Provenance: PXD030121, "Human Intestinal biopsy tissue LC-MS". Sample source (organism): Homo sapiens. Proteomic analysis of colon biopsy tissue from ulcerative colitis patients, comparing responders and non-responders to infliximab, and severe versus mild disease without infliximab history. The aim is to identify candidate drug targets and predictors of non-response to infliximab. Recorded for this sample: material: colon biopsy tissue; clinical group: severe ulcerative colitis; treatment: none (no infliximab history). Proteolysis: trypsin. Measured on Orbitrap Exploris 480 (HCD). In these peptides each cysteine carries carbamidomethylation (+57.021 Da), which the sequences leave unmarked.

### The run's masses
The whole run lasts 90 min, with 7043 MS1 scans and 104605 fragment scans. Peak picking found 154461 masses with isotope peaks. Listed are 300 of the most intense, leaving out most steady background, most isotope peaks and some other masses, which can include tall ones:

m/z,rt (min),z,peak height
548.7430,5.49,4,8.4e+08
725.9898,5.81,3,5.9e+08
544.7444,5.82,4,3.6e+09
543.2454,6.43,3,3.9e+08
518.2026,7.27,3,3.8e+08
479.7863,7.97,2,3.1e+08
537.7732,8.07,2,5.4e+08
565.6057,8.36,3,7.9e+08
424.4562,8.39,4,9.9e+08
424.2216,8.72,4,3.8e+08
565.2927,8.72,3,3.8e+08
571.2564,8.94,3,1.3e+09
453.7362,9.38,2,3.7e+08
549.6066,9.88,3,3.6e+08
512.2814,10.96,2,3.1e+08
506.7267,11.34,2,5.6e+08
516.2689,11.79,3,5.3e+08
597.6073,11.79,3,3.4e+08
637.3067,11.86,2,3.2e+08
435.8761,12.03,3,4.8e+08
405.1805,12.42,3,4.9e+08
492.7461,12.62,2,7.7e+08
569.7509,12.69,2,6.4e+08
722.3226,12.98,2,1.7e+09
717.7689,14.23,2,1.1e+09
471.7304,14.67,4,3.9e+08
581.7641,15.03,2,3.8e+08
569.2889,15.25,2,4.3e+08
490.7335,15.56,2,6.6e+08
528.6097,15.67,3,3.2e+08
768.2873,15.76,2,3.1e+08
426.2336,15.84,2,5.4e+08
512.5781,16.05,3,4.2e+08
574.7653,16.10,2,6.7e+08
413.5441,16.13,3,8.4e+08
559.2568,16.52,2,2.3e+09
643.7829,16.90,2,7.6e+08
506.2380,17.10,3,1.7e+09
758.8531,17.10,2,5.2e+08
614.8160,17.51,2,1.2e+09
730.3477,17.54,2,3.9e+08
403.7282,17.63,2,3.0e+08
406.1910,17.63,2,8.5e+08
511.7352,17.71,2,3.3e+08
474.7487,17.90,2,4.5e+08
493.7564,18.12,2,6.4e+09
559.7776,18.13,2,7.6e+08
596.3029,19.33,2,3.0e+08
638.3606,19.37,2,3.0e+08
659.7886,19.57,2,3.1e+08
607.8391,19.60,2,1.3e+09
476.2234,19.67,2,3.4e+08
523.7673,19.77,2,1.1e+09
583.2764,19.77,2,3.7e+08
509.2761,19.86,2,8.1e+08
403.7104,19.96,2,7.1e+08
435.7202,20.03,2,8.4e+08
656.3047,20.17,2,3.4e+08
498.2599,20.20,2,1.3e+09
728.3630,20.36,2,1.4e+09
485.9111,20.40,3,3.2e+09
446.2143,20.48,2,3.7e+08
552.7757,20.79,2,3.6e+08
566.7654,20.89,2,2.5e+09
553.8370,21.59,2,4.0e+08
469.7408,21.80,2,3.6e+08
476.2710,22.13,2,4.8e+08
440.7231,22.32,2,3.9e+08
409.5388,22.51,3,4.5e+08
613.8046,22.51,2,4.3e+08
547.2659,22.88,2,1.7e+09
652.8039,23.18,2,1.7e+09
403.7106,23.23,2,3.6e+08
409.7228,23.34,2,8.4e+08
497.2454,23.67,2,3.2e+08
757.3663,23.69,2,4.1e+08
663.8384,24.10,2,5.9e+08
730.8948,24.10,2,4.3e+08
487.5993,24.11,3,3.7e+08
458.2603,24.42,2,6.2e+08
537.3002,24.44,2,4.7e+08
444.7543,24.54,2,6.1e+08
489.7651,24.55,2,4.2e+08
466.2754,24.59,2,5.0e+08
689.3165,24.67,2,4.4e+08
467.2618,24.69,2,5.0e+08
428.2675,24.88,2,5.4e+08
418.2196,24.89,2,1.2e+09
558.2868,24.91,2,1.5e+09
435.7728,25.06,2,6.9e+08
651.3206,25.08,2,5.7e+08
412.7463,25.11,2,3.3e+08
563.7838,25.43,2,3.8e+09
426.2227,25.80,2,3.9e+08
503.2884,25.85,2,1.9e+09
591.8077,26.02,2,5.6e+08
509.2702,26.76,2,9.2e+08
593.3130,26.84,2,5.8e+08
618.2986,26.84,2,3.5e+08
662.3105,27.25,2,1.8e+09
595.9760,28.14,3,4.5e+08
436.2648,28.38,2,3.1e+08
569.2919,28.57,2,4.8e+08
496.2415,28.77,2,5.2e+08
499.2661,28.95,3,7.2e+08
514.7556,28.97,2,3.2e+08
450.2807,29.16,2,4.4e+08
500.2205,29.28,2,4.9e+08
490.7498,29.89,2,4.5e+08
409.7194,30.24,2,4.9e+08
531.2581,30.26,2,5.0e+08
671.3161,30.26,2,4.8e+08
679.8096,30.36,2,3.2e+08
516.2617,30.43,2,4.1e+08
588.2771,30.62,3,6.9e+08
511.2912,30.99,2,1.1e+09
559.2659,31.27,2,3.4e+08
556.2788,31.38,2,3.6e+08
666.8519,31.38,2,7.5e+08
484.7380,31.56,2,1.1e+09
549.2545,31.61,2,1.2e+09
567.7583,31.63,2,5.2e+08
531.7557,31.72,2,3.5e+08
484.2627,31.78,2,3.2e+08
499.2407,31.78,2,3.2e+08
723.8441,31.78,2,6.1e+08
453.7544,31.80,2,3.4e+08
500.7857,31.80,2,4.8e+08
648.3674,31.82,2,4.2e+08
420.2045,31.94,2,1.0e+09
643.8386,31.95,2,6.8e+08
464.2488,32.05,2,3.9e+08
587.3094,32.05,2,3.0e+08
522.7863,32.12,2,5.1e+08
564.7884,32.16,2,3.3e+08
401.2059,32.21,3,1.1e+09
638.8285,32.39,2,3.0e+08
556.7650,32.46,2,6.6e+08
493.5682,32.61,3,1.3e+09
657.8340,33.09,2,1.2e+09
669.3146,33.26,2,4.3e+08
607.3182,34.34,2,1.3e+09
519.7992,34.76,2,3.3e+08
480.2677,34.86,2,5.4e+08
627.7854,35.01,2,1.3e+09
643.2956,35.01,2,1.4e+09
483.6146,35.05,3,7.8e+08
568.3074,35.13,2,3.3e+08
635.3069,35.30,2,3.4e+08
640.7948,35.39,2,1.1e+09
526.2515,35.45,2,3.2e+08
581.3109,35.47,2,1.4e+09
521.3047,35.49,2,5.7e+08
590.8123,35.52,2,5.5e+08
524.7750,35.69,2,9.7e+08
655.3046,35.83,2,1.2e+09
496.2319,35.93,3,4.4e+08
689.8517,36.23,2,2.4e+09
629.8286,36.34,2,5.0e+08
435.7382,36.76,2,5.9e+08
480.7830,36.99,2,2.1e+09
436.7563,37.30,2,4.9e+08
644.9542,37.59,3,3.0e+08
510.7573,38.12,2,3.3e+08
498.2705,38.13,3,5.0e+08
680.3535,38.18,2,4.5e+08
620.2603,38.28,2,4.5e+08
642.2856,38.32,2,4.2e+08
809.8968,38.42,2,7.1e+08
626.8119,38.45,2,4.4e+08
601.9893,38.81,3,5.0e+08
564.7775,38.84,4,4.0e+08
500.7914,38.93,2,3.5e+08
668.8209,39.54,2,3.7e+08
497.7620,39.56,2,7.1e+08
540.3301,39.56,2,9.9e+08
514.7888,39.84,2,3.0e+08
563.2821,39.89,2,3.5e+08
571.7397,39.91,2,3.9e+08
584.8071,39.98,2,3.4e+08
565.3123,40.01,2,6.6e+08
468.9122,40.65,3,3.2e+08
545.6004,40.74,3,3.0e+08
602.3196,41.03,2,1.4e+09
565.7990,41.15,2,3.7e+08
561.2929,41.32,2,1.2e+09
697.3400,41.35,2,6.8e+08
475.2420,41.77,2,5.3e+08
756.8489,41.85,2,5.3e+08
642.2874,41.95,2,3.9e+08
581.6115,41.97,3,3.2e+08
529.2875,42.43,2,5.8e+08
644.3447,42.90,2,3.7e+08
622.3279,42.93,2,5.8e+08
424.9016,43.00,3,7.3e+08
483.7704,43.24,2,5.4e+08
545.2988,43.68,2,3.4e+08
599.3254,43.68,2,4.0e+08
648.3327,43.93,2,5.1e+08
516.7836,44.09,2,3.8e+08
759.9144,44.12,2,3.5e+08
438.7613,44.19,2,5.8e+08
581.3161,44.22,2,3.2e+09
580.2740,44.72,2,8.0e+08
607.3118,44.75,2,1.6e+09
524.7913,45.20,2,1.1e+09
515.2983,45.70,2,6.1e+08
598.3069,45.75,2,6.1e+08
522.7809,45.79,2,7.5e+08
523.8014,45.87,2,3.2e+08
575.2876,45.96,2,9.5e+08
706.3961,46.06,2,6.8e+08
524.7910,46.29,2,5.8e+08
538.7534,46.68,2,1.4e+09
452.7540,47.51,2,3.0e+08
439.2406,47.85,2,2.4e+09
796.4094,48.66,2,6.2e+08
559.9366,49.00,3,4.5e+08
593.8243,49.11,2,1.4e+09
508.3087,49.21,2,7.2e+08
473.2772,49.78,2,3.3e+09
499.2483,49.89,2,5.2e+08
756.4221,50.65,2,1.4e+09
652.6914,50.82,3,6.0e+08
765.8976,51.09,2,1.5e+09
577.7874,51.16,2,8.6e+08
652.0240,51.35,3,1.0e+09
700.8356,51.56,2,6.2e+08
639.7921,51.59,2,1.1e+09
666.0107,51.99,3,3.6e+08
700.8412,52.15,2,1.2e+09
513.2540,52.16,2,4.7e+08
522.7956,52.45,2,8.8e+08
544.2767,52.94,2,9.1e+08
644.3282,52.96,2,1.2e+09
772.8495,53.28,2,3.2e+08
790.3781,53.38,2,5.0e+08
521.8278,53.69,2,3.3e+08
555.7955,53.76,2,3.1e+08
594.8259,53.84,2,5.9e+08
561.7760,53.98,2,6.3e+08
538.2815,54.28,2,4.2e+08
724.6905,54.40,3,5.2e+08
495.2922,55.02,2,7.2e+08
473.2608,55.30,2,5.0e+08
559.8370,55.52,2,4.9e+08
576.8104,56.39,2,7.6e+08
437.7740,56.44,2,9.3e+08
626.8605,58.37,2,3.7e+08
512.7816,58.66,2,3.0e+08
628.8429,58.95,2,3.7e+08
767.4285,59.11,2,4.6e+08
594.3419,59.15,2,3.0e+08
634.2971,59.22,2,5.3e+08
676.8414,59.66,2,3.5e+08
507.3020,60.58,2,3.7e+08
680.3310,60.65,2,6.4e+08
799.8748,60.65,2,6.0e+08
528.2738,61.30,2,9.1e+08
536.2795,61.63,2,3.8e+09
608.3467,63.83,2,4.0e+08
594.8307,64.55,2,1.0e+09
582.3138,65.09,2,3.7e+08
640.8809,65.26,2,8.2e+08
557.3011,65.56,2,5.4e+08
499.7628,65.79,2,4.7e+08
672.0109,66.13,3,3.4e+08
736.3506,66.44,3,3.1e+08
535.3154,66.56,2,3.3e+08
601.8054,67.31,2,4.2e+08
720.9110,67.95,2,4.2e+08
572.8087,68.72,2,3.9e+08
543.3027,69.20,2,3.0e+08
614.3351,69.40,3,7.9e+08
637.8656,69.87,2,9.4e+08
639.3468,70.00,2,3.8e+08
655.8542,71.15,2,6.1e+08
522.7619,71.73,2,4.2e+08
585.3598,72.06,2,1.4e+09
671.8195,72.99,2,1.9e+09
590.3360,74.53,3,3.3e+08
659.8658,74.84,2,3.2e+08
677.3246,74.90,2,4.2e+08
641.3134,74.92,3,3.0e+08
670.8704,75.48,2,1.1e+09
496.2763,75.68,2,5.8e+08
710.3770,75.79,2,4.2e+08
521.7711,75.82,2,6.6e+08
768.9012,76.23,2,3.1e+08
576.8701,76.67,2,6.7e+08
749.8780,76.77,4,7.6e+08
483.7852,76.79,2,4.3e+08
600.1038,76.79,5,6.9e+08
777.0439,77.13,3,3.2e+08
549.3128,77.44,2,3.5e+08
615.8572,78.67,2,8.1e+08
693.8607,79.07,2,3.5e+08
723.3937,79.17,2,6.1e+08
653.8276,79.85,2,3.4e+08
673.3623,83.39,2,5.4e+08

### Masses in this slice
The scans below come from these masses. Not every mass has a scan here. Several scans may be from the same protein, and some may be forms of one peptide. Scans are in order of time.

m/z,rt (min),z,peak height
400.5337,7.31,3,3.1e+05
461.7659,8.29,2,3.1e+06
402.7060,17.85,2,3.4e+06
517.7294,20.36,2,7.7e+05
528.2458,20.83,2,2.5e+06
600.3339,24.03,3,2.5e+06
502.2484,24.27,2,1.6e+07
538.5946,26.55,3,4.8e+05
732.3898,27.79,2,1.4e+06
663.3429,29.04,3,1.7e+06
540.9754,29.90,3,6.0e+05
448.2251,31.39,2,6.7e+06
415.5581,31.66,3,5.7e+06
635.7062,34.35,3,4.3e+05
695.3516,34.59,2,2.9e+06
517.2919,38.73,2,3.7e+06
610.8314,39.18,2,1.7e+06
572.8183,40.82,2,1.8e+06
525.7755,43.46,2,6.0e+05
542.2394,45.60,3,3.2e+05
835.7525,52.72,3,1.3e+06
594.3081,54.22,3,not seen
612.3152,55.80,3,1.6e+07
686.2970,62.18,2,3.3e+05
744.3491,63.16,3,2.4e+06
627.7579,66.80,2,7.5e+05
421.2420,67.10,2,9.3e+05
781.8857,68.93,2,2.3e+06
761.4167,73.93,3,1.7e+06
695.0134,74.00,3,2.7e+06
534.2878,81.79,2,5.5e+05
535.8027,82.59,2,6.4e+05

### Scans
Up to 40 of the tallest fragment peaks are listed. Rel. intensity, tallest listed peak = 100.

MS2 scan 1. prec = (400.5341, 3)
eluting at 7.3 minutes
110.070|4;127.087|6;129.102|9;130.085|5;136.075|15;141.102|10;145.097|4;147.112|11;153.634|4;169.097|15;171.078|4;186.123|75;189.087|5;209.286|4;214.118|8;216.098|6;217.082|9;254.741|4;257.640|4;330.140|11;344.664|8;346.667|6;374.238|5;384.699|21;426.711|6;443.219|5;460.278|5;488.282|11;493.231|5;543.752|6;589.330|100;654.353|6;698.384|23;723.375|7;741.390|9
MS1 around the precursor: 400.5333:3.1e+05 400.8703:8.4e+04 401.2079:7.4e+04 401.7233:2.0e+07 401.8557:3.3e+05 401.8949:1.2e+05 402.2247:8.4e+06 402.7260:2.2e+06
Peak assignments:
* 147.112 = y1
* 129.102 = y1-H2O
* 741.390 = y7
* 723.375 = y7-H2O
* 654.353 = y6
* 543.752 = y10++
* 426.711 = y8-H2O++
* 130.085 = y1-NH3
* 460.278 = y4
* 493.231 = y9++
* 110.070 = Imm-H
Top hit: ITDESGHLAEK - 0.90

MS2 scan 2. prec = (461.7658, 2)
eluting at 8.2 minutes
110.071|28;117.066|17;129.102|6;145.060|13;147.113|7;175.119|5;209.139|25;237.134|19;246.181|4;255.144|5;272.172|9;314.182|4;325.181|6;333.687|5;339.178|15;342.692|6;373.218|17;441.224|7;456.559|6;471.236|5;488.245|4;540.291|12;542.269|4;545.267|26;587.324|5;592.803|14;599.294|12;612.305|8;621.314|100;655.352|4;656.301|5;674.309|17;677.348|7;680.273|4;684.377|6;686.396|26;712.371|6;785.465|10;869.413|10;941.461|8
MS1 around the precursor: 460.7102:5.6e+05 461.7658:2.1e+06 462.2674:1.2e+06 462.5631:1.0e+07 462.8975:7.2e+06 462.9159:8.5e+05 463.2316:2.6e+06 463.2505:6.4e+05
Peak assignments:
* 110.071 = Imm-H
* 686.396 = y6
* 209.139 = a2
* 237.134 = b2
* 339.178 = b6++
* 540.291 = b5
* 785.465 = y7
* 147.113 = y1
* 677.348 = b6
* 441.224 = VFGH internal
* 129.102 = y1-H2O
* 587.324 = y5
* 246.181 = y2
Top hit: HVVFGHVK - 0.99
Likely co-fragmented peptide: GSGSRPGIEGDTPR (3+, m/z 462.56): b2 145.060, y1 175.119, y2 272.172, y3 373.218, y4 488.245, b6 542.269, y5 545.267, y6 674.309, b8 712.371, y9 941.461

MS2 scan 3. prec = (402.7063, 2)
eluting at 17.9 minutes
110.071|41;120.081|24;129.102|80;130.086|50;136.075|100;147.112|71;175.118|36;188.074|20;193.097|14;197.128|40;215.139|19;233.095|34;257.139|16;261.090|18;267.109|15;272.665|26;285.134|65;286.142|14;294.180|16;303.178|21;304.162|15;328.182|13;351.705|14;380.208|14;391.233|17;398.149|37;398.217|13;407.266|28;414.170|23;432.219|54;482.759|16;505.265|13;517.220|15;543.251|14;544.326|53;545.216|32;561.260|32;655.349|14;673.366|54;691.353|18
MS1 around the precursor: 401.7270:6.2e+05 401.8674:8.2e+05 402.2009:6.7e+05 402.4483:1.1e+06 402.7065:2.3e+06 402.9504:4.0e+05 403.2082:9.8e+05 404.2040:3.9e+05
Peak assignments: no assignments
Top hit: no peptide assigned

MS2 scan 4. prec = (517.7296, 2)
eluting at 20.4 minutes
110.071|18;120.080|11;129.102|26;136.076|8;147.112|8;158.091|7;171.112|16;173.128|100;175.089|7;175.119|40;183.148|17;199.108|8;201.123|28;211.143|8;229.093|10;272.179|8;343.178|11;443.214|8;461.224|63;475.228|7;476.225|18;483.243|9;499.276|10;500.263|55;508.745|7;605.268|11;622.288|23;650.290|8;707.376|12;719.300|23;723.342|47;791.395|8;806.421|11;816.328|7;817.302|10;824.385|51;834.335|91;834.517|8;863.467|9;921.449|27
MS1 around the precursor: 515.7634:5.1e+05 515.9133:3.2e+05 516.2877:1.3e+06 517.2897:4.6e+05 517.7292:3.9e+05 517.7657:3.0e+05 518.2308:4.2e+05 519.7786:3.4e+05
Peak assignments:
* 173.128 = a2
* 834.335 = y6
* 175.119 = y1
* 201.123 = b2
* 719.300 = y5
* 476.225 = y3
* 605.268 = y4
* 817.302 = y6-NH3
* 816.328 = y6-H2O
* 158.091 = y1-NH3
Top hit: SLDNEWDR - 0.99

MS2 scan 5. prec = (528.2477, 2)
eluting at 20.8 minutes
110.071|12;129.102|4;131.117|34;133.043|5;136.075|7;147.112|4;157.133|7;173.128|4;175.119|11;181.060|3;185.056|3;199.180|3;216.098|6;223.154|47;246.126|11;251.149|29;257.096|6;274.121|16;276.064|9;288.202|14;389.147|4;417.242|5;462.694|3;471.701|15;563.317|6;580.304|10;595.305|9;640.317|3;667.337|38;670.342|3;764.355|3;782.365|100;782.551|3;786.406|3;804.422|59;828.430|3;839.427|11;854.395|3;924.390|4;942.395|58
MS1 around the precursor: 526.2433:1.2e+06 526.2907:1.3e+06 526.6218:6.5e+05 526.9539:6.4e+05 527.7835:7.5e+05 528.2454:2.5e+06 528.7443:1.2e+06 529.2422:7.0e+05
Peak assignments:
* 782.365 = y6
* 942.395 = y7
* 667.337 = y5
* 274.121 = b2
* 471.701 = y7++
* 288.202 = y2
* 246.126 = a2
* 175.119 = y1
* 580.304 = y4
* 276.064 = CD internal
* 136.075 = Imm-Y
* 133.043 = Imm-C(cam)
* 417.242 = y3
* 389.147 = b3
* 924.390 = y7-H2O
* 764.355 = y6-H2O
* 462.694 = y7-H2O++
Top hit: LCDSYEIR - 0.90

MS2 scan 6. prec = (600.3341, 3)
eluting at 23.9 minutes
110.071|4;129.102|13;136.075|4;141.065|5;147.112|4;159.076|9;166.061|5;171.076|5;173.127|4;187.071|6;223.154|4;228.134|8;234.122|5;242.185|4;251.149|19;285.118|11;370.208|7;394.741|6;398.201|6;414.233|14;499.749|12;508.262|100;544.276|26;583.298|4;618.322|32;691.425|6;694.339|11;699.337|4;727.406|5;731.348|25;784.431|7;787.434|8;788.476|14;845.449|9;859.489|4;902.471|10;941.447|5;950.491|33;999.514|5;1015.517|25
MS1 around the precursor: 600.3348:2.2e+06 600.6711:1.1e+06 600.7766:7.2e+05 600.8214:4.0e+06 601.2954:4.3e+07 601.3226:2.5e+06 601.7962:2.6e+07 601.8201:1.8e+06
Peak assignments:
* 788.476 = y7
* 129.102 = y1-H2O
* 394.741 = y7++
* 691.425 = y6
* 398.201 = b7-NH3++
* 242.185 = b2
* 147.112 = y1
Top hit: KLPACEIQAPPPRPPK - 0.90

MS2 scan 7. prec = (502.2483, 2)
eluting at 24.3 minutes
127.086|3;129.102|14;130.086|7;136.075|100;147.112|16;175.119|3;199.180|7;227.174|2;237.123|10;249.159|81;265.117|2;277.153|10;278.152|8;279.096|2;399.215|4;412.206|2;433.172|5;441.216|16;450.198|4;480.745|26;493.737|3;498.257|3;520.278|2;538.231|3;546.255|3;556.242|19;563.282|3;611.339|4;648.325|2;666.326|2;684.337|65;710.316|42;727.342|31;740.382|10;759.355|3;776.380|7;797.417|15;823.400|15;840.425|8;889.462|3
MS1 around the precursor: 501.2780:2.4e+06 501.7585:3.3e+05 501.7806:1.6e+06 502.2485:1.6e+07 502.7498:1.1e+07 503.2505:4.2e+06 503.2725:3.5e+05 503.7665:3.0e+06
Peak assignments:
* 136.075 = Imm-Y
* 249.159 = a2
* 710.316 = y5-NH3
* 727.342 = y5
* 556.242 = y4
* 441.216 = y3
* 147.112 = y1
* 823.400 = y6-NH3
* 129.102 = y1-H2O
* 277.153 = b2
* 840.425 = y6
* 278.152 = y2
* 130.086 = y1-NH3
* 450.198 = K(carb)DY internal
* 538.231 = y4-H2O
* 493.737 = precursor-NH3++
* 546.255 = b4-NH3
* 563.282 = b4
* 412.206 = y6-NH3++
* 279.096 = DY internal
Top hit: YIK(carb)DYMK - 0.65 or (carb)-YIKDYMK - 0.25
The site of the modification is ambiguous.

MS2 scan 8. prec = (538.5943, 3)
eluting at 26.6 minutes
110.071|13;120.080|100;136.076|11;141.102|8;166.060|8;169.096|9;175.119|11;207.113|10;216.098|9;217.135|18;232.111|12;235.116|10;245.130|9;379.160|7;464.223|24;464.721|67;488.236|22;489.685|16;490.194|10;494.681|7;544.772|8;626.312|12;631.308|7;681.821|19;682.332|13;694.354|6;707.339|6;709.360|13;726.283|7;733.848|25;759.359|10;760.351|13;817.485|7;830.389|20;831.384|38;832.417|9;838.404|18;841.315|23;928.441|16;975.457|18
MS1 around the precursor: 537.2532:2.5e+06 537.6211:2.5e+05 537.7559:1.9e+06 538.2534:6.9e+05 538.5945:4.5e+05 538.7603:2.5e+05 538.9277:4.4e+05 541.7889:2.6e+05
Peak assignments:
* 120.080 = Imm-F
* 733.848 = y12++
* 488.236 = y8++
* 681.821 = y11-NH3++
* 975.457 = y8
* 838.404 = y7
* 709.360 = y6
* 110.071 = Imm-H
* 626.312 = y10++
* 175.119 = y1
* 136.076 = Imm-Y
* 759.359 = b6-NH3
* 207.113 = a2
* 216.098 = SQ internal
* 544.772 = y9++
* 379.160 = SQY internal
Top hit: FSQYLHENASYVR - 0.99

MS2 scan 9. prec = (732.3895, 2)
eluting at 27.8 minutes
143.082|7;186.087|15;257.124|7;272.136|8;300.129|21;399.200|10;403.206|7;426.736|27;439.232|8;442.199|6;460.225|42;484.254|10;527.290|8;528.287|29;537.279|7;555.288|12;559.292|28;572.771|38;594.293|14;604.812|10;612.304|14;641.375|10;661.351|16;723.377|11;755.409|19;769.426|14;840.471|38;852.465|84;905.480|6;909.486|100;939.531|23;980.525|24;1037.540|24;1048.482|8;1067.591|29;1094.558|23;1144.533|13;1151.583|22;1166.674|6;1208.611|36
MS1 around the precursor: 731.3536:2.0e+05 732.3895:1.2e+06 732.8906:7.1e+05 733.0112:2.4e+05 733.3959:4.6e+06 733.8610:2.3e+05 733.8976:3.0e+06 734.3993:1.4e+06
Peak assignments:
* 909.486 = y11
* 852.465 = y10
* 460.225 = y6
* 1208.611 = y16
* 559.292 = y7
* 426.736 = y10++
* 1037.540 = y13
* 980.525 = y12
* 1094.558 = y14
* 1151.583 = y15
* 755.409 = y9
* 661.351 = y17++
* 186.087 = GGA internal
* 612.304 = b9
* 594.293 = b9-H2O
* 555.288 = b8
* 723.377 = precursor-H2O++
* 604.812 = y16++
* 484.254 = b7
* 527.290 = a8
* 272.136 = y3-NH3
* 143.082 = b2
* 403.206 = y5
* 537.279 = b8-H2O
* 905.480 = b12
Top hit: AALGGGGAGPPVVGGGGGR - 0.99

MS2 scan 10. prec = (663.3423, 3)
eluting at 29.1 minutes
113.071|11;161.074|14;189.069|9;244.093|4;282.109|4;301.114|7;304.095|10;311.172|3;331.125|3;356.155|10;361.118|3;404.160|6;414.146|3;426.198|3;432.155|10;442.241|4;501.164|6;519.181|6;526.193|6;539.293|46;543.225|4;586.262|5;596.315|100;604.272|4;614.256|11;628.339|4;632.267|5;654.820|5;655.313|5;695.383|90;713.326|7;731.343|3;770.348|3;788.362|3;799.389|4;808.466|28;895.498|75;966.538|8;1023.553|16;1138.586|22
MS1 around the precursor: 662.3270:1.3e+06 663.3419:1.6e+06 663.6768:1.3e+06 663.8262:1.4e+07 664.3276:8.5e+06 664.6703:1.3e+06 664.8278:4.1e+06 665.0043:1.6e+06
Peak assignments:
* 799.389 = y6
Top hit: EQHLAQLQQLQQMHQK - 0.60

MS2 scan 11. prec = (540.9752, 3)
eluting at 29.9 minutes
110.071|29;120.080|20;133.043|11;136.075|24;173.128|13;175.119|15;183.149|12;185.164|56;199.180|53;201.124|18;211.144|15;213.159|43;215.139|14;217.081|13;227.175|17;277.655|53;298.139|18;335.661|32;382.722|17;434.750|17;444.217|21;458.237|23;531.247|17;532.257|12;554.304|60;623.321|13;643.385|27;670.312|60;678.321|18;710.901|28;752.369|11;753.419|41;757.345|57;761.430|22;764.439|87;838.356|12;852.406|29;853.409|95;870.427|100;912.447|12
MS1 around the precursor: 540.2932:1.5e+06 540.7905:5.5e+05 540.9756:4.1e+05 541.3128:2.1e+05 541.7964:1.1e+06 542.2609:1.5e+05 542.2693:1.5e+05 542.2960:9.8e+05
Peak assignments:
* 753.419 = b7
* 710.901 = y12++
* 643.385 = y5
* 761.430 = y13++
* 201.124 = b2
* 434.750 = y7++
* 175.119 = y1
* 173.128 = a2
Top hit: VTLRPGEPQQLQVR - 0.90
Likely co-fragmented peptide: LVLSPDAPDR (2+, m/z 541.80): b2 213.159, y4 458.237, y6 670.312, y7 757.345, y8 870.427

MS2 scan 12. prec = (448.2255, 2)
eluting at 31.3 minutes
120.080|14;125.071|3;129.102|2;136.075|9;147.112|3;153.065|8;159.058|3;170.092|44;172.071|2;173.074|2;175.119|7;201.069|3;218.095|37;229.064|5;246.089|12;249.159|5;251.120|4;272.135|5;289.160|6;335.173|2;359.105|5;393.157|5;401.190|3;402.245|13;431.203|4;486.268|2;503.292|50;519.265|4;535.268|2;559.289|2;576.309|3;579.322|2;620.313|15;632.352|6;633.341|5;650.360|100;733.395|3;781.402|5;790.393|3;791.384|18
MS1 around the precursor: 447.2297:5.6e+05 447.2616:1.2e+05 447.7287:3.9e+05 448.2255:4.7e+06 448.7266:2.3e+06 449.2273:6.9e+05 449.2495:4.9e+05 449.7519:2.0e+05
Peak assignments:
* 650.360 = y5
* 503.292 = y4
* 218.095 = a2
* 120.080 = Imm-F
* 402.245 = y3
* 246.089 = b2
* 175.119 = y1
* 632.352 = y5-H2O
* 289.160 = y2
* 393.157 = b3
* 781.402 = y6
* 272.135 = y2-NH3
* 229.064 = b2-NH3
* 633.341 = y5-NH3
* 486.268 = y4-NH3
Top hit: NMFTINR - 0.99

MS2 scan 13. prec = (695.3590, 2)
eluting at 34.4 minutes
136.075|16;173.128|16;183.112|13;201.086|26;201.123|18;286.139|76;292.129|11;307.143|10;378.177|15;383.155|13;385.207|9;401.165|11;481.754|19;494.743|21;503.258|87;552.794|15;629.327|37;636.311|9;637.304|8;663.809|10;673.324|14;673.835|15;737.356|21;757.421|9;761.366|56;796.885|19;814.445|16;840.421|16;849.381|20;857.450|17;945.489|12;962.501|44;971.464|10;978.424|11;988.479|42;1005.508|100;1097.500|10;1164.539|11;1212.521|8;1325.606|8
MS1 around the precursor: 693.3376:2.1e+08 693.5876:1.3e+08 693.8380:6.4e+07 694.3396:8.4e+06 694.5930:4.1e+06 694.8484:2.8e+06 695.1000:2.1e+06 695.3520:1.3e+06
Peak assignments:
* 1005.508 = y8
* 503.258 = y8++
* 286.139 = b3
* 988.479 = y8-NH3
* 201.086 = AE internal
* 494.743 = y8-NH3++
* 737.356 = y6
* 552.794 = y9++
* 385.207 = b4
* 636.311 = y5
Top hit: ADVVPK(carb)TAENFR - 0.40

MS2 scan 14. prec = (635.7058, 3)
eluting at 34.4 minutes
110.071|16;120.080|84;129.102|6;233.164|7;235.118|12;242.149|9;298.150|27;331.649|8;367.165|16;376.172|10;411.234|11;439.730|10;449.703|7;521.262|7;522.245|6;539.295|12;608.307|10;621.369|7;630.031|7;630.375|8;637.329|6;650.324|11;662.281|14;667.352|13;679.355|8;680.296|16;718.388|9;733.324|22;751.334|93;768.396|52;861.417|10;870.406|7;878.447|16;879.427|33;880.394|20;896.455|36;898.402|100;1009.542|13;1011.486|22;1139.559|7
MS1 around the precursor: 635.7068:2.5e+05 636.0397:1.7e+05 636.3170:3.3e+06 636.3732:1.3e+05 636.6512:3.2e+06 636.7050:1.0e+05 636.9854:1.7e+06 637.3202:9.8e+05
Peak assignments: no assignments
Top hit: none found

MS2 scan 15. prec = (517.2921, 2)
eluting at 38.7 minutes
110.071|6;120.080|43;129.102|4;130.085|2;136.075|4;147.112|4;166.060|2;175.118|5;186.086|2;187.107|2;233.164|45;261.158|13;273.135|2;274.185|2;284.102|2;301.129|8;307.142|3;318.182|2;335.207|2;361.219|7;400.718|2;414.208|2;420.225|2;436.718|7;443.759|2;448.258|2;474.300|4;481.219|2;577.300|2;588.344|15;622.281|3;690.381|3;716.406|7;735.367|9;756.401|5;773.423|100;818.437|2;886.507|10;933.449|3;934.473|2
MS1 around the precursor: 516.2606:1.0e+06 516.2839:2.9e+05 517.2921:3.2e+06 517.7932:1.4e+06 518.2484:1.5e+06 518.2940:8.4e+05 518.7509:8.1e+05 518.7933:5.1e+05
Peak assignments:
* 773.423 = y7
* 233.164 = a2
* 120.080 = Imm-F
* 588.344 = y5
* 261.158 = b2
* 886.507 = y8
* 716.406 = y6
* 361.219 = y3
* 756.401 = y7-NH3
* 175.118 = y1
* 474.300 = y4
* 318.182 = b3
* 186.086 = GQ internal
* 443.759 = y8++
* 274.185 = y2
* 187.107 = SV internal
Top hit: FLGQNLSVR - 0.99

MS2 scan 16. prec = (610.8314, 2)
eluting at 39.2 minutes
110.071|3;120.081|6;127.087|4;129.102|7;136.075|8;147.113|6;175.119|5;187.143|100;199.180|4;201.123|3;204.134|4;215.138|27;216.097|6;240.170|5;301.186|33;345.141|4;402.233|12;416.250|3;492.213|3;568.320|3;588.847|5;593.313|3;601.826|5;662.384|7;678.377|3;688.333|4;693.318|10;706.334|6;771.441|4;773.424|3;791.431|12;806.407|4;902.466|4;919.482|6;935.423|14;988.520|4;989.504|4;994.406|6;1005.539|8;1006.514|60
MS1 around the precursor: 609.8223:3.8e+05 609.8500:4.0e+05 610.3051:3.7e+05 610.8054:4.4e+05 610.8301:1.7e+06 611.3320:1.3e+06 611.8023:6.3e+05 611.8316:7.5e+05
Peak assignments:
* 187.143 = a2
* 1006.514 = y9
* 301.186 = y3
* 215.138 = b2
* 402.233 = y4
* 791.431 = y7
* 662.384 = y6
* 129.102 = y1-H2O
* 120.081 = Imm-F
* 919.482 = y8
* 147.113 = y1
* 706.334 = b6
* 216.097 = SQ internal
* 601.826 = precursor-H2O++
* 688.333 = b6-H2O
* 989.504 = y9-NH3
* 988.520 = y9-H2O
* 345.141 = SQE internal
* 902.466 = b8-H2O
* 204.134 = y2
* 201.123 = IS internal
* 773.424 = y7-H2O
Top hit: TISQEFLTPGK - 0.99

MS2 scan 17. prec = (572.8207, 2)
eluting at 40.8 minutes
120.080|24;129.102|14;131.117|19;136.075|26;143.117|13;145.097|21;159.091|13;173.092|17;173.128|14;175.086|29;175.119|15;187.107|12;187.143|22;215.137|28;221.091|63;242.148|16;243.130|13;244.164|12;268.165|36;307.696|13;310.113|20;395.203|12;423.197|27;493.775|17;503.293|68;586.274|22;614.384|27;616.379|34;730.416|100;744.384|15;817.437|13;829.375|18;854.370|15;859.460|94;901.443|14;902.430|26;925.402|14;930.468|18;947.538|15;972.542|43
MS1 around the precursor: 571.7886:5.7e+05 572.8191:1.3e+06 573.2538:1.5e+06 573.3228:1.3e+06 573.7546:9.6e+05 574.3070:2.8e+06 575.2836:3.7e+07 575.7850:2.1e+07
Peak assignments:
* 730.416 = y6
* 859.460 = y7
* 503.293 = y4
* 972.542 = y8
* 268.165 = b3-H2O
* 616.379 = y5
* 215.137 = TL internal
* 187.143 = TL-CO internal
* 145.097 = a2
* 173.092 = b2
* 175.119 = y1
Top hit: ATLENITNLR - 0.99

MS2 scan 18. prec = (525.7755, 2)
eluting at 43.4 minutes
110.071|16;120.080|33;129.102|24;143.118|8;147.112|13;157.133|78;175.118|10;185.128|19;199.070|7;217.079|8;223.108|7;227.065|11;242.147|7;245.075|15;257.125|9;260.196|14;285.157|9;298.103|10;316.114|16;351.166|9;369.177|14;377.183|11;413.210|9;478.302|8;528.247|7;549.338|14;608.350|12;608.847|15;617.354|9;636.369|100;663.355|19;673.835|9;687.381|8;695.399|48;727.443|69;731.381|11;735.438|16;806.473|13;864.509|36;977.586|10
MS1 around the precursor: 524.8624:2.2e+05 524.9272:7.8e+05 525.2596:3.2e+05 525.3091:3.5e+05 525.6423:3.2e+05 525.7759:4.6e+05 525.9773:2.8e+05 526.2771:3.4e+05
Peak assignments:
* 120.080 = Imm-F
* 129.102 = y1-H2O
* 735.438 = y6
* 316.114 = b3
* 245.075 = b2
* 260.196 = y2
* 147.112 = y1
* 806.473 = y7
* 227.065 = b2-H2O
* 298.103 = b3-H2O
* 217.079 = a2
Top hit: EDALQSFLK - 0.98

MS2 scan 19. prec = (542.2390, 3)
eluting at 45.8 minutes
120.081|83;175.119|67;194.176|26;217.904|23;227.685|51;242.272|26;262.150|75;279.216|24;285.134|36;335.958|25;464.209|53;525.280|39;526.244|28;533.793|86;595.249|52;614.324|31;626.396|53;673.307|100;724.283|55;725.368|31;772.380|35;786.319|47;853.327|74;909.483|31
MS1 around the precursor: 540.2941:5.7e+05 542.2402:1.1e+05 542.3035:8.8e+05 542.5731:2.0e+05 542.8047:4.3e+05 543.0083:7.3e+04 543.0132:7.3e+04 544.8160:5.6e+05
Peak assignments:
* 673.307 = b6
* 120.081 = Imm-F
* 262.150 = y2
* 853.327 = y7
* 175.119 = y1
* 464.209 = y4
* 595.249 = y5
* 285.134 = b2
* 772.380 = b7
* 526.244 = b5
Top hit: HFPGSFVEEMSDSR - 0.99

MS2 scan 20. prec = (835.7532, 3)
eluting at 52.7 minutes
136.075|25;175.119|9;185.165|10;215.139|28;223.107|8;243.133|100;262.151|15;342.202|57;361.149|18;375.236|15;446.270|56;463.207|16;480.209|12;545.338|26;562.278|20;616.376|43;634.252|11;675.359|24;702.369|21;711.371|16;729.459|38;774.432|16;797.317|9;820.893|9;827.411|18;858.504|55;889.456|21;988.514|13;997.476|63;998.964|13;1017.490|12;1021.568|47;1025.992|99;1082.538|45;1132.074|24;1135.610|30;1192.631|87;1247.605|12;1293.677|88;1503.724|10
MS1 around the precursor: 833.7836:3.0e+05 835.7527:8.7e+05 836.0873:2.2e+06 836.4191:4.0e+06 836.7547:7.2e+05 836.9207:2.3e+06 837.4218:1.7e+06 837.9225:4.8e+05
Peak assignments:
* 243.133 = b2
* 1025.992 = y20++
* 997.476 = y19++
* 342.202 = b3
* 1082.538 = y21++
* 215.139 = a2
* 1132.074 = y22++
* 675.359 = y5
* 889.456 = y7
* 562.278 = y4
* 463.207 = y3
* 774.432 = y6
* 988.514 = y8
* 1017.490 = y20-NH3++
* 1247.605 = y11
* 1503.724 = y14
* 820.893 = y15++
* 175.119 = y1
Top hit: LEVLGPGQAHGAQGSDVDVLVCQR - 0.99
Likely co-fragmented peptide: YSQTGNYELAVALSR (2+, m/z 836.42): y2 262.151, y3 375.236, y4 446.270, b4 480.209, y5 545.338, y6 616.376, y7 729.459, y8 858.504, y9 1021.568, y10 1135.610, y11 1192.631, y12 1293.677

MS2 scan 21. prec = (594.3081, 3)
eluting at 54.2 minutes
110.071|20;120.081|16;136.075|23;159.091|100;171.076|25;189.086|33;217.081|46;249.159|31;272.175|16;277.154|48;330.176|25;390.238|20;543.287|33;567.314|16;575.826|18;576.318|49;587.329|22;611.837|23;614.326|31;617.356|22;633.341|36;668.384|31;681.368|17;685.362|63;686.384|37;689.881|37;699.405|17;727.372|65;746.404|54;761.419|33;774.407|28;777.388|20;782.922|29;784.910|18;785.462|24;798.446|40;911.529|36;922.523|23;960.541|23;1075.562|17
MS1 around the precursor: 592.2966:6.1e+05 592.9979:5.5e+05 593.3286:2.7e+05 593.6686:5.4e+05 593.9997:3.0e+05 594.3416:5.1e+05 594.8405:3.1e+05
Peak assignments:
* 159.091 = Imm-W
* 217.081 = b2
* 689.881 = y12++
* 633.341 = y11++
* 189.086 = a2
* 782.922 = y13++
* 774.407 = y13-NH3++
* 785.462 = y7
* 922.523 = y8
* 587.329 = y5
* 110.071 = Imm-H
* 575.826 = y10++
* 681.368 = y12-NH3++
* 567.314 = y10-NH3++
* 120.081 = Imm-F
Top hit: TDWLDGK(carb)HVVFGHVK - 0.85

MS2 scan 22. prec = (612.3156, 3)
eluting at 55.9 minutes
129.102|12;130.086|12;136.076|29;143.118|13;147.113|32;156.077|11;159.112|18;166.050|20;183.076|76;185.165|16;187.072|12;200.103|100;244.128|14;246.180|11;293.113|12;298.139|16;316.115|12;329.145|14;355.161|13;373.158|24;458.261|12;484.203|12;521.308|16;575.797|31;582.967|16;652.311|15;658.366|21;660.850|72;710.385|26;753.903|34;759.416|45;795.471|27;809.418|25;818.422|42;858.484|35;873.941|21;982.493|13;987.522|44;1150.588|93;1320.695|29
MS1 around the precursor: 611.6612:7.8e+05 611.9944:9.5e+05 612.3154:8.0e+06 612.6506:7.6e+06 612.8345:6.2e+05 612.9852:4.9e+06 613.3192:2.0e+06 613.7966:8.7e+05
Peak assignments:
* 200.103 = b2
* 1150.588 = y9
* 183.076 = b2-NH3
* 660.850 = y11++
* 759.416 = y6
* 987.522 = y8
* 818.422 = y14++
* 858.484 = y7
* 753.903 = y13++
* 147.113 = y1
* 575.797 = y9++
* 136.076 = Imm-Y
* 1320.695 = y11
* 710.385 = y12++
* 809.418 = y14-H2O++
* 658.366 = y5
* 873.941 = y15-NH3++
* 521.308 = y4
* 329.145 = b3
* 244.128 = SVG internal
* 129.102 = y1-H2O
* 130.086 = y1-NH3
* 293.113 = YE internal
* 246.180 = y2
Top hit: AQESVGIYEVTHQFVK - 0.99

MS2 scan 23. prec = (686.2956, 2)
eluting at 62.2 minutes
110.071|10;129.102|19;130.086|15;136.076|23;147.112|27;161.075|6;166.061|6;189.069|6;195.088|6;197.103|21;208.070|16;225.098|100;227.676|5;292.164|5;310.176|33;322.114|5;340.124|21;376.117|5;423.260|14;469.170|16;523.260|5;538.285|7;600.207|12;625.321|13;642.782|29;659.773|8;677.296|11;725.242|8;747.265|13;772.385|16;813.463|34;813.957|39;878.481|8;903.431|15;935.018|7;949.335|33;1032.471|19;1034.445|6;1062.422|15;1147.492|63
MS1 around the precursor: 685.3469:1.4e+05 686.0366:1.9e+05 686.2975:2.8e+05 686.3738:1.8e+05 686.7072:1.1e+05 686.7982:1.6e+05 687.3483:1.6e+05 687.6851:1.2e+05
Peak assignments:
* 225.098 = b2
* 1147.492 = y9
* 310.176 = y2
* 949.335 = b8
* 642.782 = y10++
* 147.112 = y1
* 136.076 = Imm-Y
* 340.124 = b3
* 197.103 = a2
* 1032.471 = y8
* 129.102 = y1-H2O
* 772.385 = y6
* 469.170 = b4
* 903.431 = y7
* 1062.422 = b9
* 130.086 = y1-NH3
* 423.260 = y3
* 625.321 = y5
* 600.207 = b5
* 677.296 = precursor-H2O++
* 110.071 = Imm-H
* 538.285 = y4
* 322.114 = b3-H2O
* 292.164 = y2-H2O
* 376.117 = DEM internal
Top hit: SHDEMFSDIYK - 0.99

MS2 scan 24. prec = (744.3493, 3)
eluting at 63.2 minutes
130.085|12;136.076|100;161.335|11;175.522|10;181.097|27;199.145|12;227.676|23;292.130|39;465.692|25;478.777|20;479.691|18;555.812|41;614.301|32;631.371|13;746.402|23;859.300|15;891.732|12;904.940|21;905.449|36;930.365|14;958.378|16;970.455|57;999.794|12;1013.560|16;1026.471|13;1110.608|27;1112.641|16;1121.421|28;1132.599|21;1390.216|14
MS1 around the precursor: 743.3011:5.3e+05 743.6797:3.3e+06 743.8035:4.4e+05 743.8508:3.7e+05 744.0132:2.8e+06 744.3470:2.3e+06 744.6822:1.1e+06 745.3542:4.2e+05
Peak assignments:
* 136.076 = Imm-Y
* 970.455 = y18++
* 555.812 = y11++
* 292.130 = b2
* 905.449 = y17++ M+1
* 1121.421 = b9
* 1110.608 = y11
* 746.402 = y7
* 904.940 = y17++
* 478.777 = y9++
* 1013.560 = y10
* 958.378 = b8
* 859.300 = b7
* 631.371 = y6
* 130.085 = y1-NH3
Top hit: YQMGDQNVYPGPIDNSGLLK with a sodium ion in place of a proton (+21.982 Da) (unlocalised) - 0.40

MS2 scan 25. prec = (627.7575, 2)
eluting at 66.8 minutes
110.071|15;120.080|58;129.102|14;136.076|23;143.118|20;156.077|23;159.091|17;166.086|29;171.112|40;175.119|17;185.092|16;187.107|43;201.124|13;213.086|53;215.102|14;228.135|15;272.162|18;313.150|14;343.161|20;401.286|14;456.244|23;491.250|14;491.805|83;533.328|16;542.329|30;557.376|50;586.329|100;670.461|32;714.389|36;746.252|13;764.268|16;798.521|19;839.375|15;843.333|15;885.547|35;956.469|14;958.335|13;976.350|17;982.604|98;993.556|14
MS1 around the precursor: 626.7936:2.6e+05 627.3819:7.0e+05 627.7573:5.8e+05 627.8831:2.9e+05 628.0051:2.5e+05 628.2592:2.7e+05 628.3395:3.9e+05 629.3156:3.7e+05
Peak assignments:
* 120.080 = Imm-F
* 166.086 = y1
* 159.091 = Imm-W
* 976.350 = b8
* 764.268 = b6
* 491.250 = y4
* 958.335 = b8-H2O
* 746.252 = b6-H2O
Top hit: QDWSSCPDIF - 0.90

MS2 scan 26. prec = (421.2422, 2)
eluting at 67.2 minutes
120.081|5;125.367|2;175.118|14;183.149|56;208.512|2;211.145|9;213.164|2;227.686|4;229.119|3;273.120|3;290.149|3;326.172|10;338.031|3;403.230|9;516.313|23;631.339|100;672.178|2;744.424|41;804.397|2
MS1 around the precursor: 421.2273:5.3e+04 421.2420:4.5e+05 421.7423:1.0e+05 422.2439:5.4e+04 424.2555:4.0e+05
Peak assignments:
* 631.339 = y5
* 183.149 = a2
* 744.424 = y6
* 516.313 = y4
* 175.118 = y1
* 326.172 = b3
* 211.145 = b2
* 403.230 = y3
* 290.149 = y2
* 229.119 = ID internal
* 273.120 = y2-NH3
Top hit: PIDLLDR - 0.50 or PLDLLDR - 0.50
Mass alone cannot separate the I and L versions.

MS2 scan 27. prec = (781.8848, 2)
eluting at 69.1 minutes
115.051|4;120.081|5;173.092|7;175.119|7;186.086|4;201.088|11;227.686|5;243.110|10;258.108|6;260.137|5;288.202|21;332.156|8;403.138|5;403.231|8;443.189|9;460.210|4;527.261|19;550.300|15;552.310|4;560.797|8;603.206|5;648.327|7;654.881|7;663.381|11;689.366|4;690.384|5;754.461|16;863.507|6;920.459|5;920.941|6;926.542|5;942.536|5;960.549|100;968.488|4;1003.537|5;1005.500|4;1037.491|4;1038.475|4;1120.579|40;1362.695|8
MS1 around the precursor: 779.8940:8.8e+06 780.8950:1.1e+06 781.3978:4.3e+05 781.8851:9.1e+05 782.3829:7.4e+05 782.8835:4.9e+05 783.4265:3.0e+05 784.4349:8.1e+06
Peak assignments:
* 960.549 = y8
* 1120.579 = y9
* 288.202 = y2
* 550.300 = y4
* 201.088 = b2
* 663.381 = y5
* 243.110 = GGQ internal
* 443.189 = b5
* 403.231 = y3
* 560.797 = y9++
* 1362.695 = y12
* 175.119 = y1
* 173.092 = a2
* 863.507 = y7
* 258.108 = b3
* 120.081 = Imm-F
* 942.536 = y8-H2O
* 403.138 = GGQC internal
* 115.051 = GG internal
* 186.086 = GQ internal
Top hit: AEGGQCPSLLFDLR - 0.99

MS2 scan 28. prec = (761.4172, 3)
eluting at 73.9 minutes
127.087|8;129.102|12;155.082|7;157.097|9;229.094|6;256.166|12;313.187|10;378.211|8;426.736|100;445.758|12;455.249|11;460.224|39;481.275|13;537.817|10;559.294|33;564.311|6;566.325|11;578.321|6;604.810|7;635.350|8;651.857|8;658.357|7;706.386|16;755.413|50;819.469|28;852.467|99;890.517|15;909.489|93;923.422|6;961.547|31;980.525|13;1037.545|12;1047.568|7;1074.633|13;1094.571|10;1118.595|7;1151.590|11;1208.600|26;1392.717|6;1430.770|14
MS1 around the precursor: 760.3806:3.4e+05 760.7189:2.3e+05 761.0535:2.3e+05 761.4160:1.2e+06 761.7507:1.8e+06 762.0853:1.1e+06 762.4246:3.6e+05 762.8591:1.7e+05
Against scan 9, this peptide measures about 818.47 Da heavier. Recurring here: scan 9's y10++, y11, y12, y13, y14, y15, y16 and y16++. Moved by the same mass: scan 9's b2 to 961.547 (b12 here), b9 to 1430.770 (b19 here).
Peak assignments:
* 426.736 = y10++
* 852.467 = y10
* 909.489 = y11
* 755.413 = y9
* 460.224 = y6
* 559.294 = y7
* 961.547 = b12
* 819.469 = b10
* 1208.600 = y16
* 706.386 = b9
* 890.517 = b11
* 1430.770 = b19
* 1074.633 = b13
* 980.525 = y12
* 1037.545 = y13
* 129.102 = a2
* 256.166 = b3
* 455.249 = y11++
* 1151.590 = y15
* 1094.571 = y14
* 313.187 = b4
* 157.097 = b2
* 127.087 = GP-CO internal
* 635.350 = b8
* 378.211 = y9++
* 604.810 = y16++
* 155.082 = GP internal
* 658.357 = y8
* 564.311 = b7
* 1392.717 = y18
* 229.094 = GGGG internal
Top hit: GVVGPGPAAIAALGGGGAGPPVVGGGGGR - 0.99

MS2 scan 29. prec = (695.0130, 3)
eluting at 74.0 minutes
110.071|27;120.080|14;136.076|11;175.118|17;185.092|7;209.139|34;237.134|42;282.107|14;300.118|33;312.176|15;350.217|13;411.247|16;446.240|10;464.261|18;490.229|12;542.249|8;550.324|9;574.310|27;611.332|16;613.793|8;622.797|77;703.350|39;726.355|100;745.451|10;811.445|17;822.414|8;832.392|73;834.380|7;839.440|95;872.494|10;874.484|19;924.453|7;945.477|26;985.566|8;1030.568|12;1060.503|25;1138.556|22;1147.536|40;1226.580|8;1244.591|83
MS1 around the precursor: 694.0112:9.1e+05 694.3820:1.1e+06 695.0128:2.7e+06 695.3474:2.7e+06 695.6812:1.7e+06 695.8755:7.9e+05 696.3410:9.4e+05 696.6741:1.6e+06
Peak assignments:
* 726.355 = b6
* 839.440 = b7
* 1244.591 = y10
* 622.797 = y10++
* 832.392 = y6
* 237.134 = b2
* 1147.536 = y9
* 703.350 = y5
* 209.139 = a2
* 300.118 = PSD internal
* 574.310 = y4
* 110.071 = Imm-H
* 945.477 = y7
* 1060.503 = y8
* 1138.556 = b10
* 464.261 = b4
* 811.445 = a7
* 175.118 = y1
* 611.332 = b5
* 411.247 = y3
* 312.176 = y2
* 282.107 = PSD-H2O internal
* 120.080 = Imm-F
* 350.217 = b3
* 490.229 = INFD internal
* 136.076 = Imm-Y
* 822.414 = b7-NH3
* 613.793 = y10-H2O++
* 1226.580 = y10-H2O
* 542.249 = PSDIE internal
* 185.092 = PS internal
Top hit: HVINFDLPSDIEEYVHR - 0.99

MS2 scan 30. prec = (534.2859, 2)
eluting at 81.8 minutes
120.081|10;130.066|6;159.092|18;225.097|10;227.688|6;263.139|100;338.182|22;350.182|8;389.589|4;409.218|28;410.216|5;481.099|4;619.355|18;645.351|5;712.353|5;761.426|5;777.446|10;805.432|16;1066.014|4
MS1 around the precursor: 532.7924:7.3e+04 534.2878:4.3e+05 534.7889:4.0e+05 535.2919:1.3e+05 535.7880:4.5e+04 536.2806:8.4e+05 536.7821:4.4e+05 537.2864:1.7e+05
Peak assignments:
* 263.139 = y2
* 409.218 = b4
* 338.182 = b3
* 159.092 = Imm-W
* 619.355 = b6
* 805.432 = b7
* 120.081 = Imm-F
* 225.097 = b2
Top hit: SHLAPLWPF - 0.99

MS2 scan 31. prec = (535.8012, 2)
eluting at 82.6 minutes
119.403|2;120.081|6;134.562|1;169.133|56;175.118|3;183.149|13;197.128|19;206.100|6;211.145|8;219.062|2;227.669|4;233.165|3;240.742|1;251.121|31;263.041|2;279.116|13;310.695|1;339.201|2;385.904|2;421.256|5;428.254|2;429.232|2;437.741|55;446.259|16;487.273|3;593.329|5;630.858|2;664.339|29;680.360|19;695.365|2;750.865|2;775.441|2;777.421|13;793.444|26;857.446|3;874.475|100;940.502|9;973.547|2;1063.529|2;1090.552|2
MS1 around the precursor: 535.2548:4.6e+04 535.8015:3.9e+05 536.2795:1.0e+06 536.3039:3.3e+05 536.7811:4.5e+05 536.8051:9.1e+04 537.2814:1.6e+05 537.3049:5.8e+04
Peak assignments:
* 874.475 = y7
* 169.133 = a2
* 437.741 = y7++
* 664.339 = y5
* 197.128 = b2
* 777.421 = y6
* 183.149 = PL-CO internal
* 211.145 = PL internal
* 120.081 = Imm-F
* 421.256 = y3
* 487.273 = y8++
* 175.118 = y1
* 857.446 = y7-NH3
* 429.232 = y7-NH3++
* 973.547 = y8
* 339.201 = PLQ internal
Top hit: PVPLQDFVR - 0.99

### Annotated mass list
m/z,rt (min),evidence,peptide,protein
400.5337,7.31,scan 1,ITDESGHLAEK,YLPM1
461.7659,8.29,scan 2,HVVFGHVK,PPIF
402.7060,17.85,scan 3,unknown,-
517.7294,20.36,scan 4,SLDNEWDR,YLPM1
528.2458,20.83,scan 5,LCDSYEIR,HNRNPR
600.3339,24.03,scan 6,KLPACEIQAPPPRPPK,THEMIS2
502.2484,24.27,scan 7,YIK(carb)DYMK (site uncertain),TPT1 (or a close relative)
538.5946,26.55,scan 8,FSQYLHENASYVR,PPP1R21
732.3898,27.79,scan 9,AALGGGGAGPPVVGGGGGR,OSBP
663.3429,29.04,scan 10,EQHLAQLQQLQQMHQK (uncertain),"YLPM1, if the peptide is right"
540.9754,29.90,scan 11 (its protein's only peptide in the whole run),VTLRPGEPQQLQVR,ITGB7 (rests on one peptide)
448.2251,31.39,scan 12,NMFTINR,CDH1
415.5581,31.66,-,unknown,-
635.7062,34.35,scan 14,unknown,-
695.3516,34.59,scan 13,ADVVPK(carb)TAENFR (only a guess),"PPIF (or a close relative), if the peptide is right"
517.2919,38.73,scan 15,FLGQNLSVR,PI15
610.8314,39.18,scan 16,TISQEFLTPGK,NEXN
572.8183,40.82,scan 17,ATLENITNLR,CZIB
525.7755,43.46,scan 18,EDALQSFLK,RMDN3
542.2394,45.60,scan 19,HFPGSFVEEMSDSR,THEMIS2
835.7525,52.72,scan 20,LEVLGPGQAHGAQGSDVDVLVCQR,THEMIS2
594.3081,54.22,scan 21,TDWLDGK(carb)HVVFGHVK,PPIF
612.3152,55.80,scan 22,AQESVGIYEVTHQFVK,CZIB
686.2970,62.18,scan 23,SHDEMFSDIYK,TPT1
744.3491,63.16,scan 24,YQMGDQNVYPGPIDNSGLLK + a sodium ion in place of a proton (+21.982 Da) (site open) (only a guess),"USP15, if the peptide is right"
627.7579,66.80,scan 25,QDWSSCPDIF,OSBP
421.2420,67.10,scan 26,PIDLLDR (I or L uncertain),RUVBL1 (or a close relative)
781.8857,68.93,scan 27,AEGGQCPSLLFDLR,ITGA2B
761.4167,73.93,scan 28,GVVGPGPAAIAALGGGGAGPPVVGGGGGR,OSBP
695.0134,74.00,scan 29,HVINFDLPSDIEEYVHR,DDX3X (or a close relative)
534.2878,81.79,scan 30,SHLAPLWPF,NPTN
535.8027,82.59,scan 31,PVPLQDFVR,THEMIS2

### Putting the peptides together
- Scans 1 and 4: 2 peptides of YLP motif-containing protein 1 (YLPM1, P49750). These scans cover residues 1303-1310 and 2128-2138 of its 2146 residues. Scan 10 may belong here too.
- Scans 2 and 21: 2 peptides of Peptidyl-prolyl cis-trans isomerase F, mitochondrial (PPIF, P30405). These scans cover residues 161-175 of its 207 residues. Scan 13 may belong here too.
- Scans 6, 19, 20 and 31: 4 peptides of Protein THEMIS2 (THEMIS2, Q5TEJ8). These scans cover residues 3-11, 374-397, 425-438 and 541-556 of its 643 residues.
- Scans 7 and 23: 2 peptides of Translationally-controlled tumor protein (TPT1, P13693). These scans cover residues 9-19 and 91-97 of its 172 residues. 1 of the peptides could also come from a close relative.
- Scans 9, 25 and 28: 3 peptides of Oxysterol-binding protein 1 (OSBP, P22059). These scans cover residues 8-36 and 798-807 of its 807 residues.
- Scans 17 and 22: 2 peptides of CXXC motif containing zinc binding protein (CZIB, Q9NWV4). These scans cover residues 10-19 and 144-159 of its 160 residues.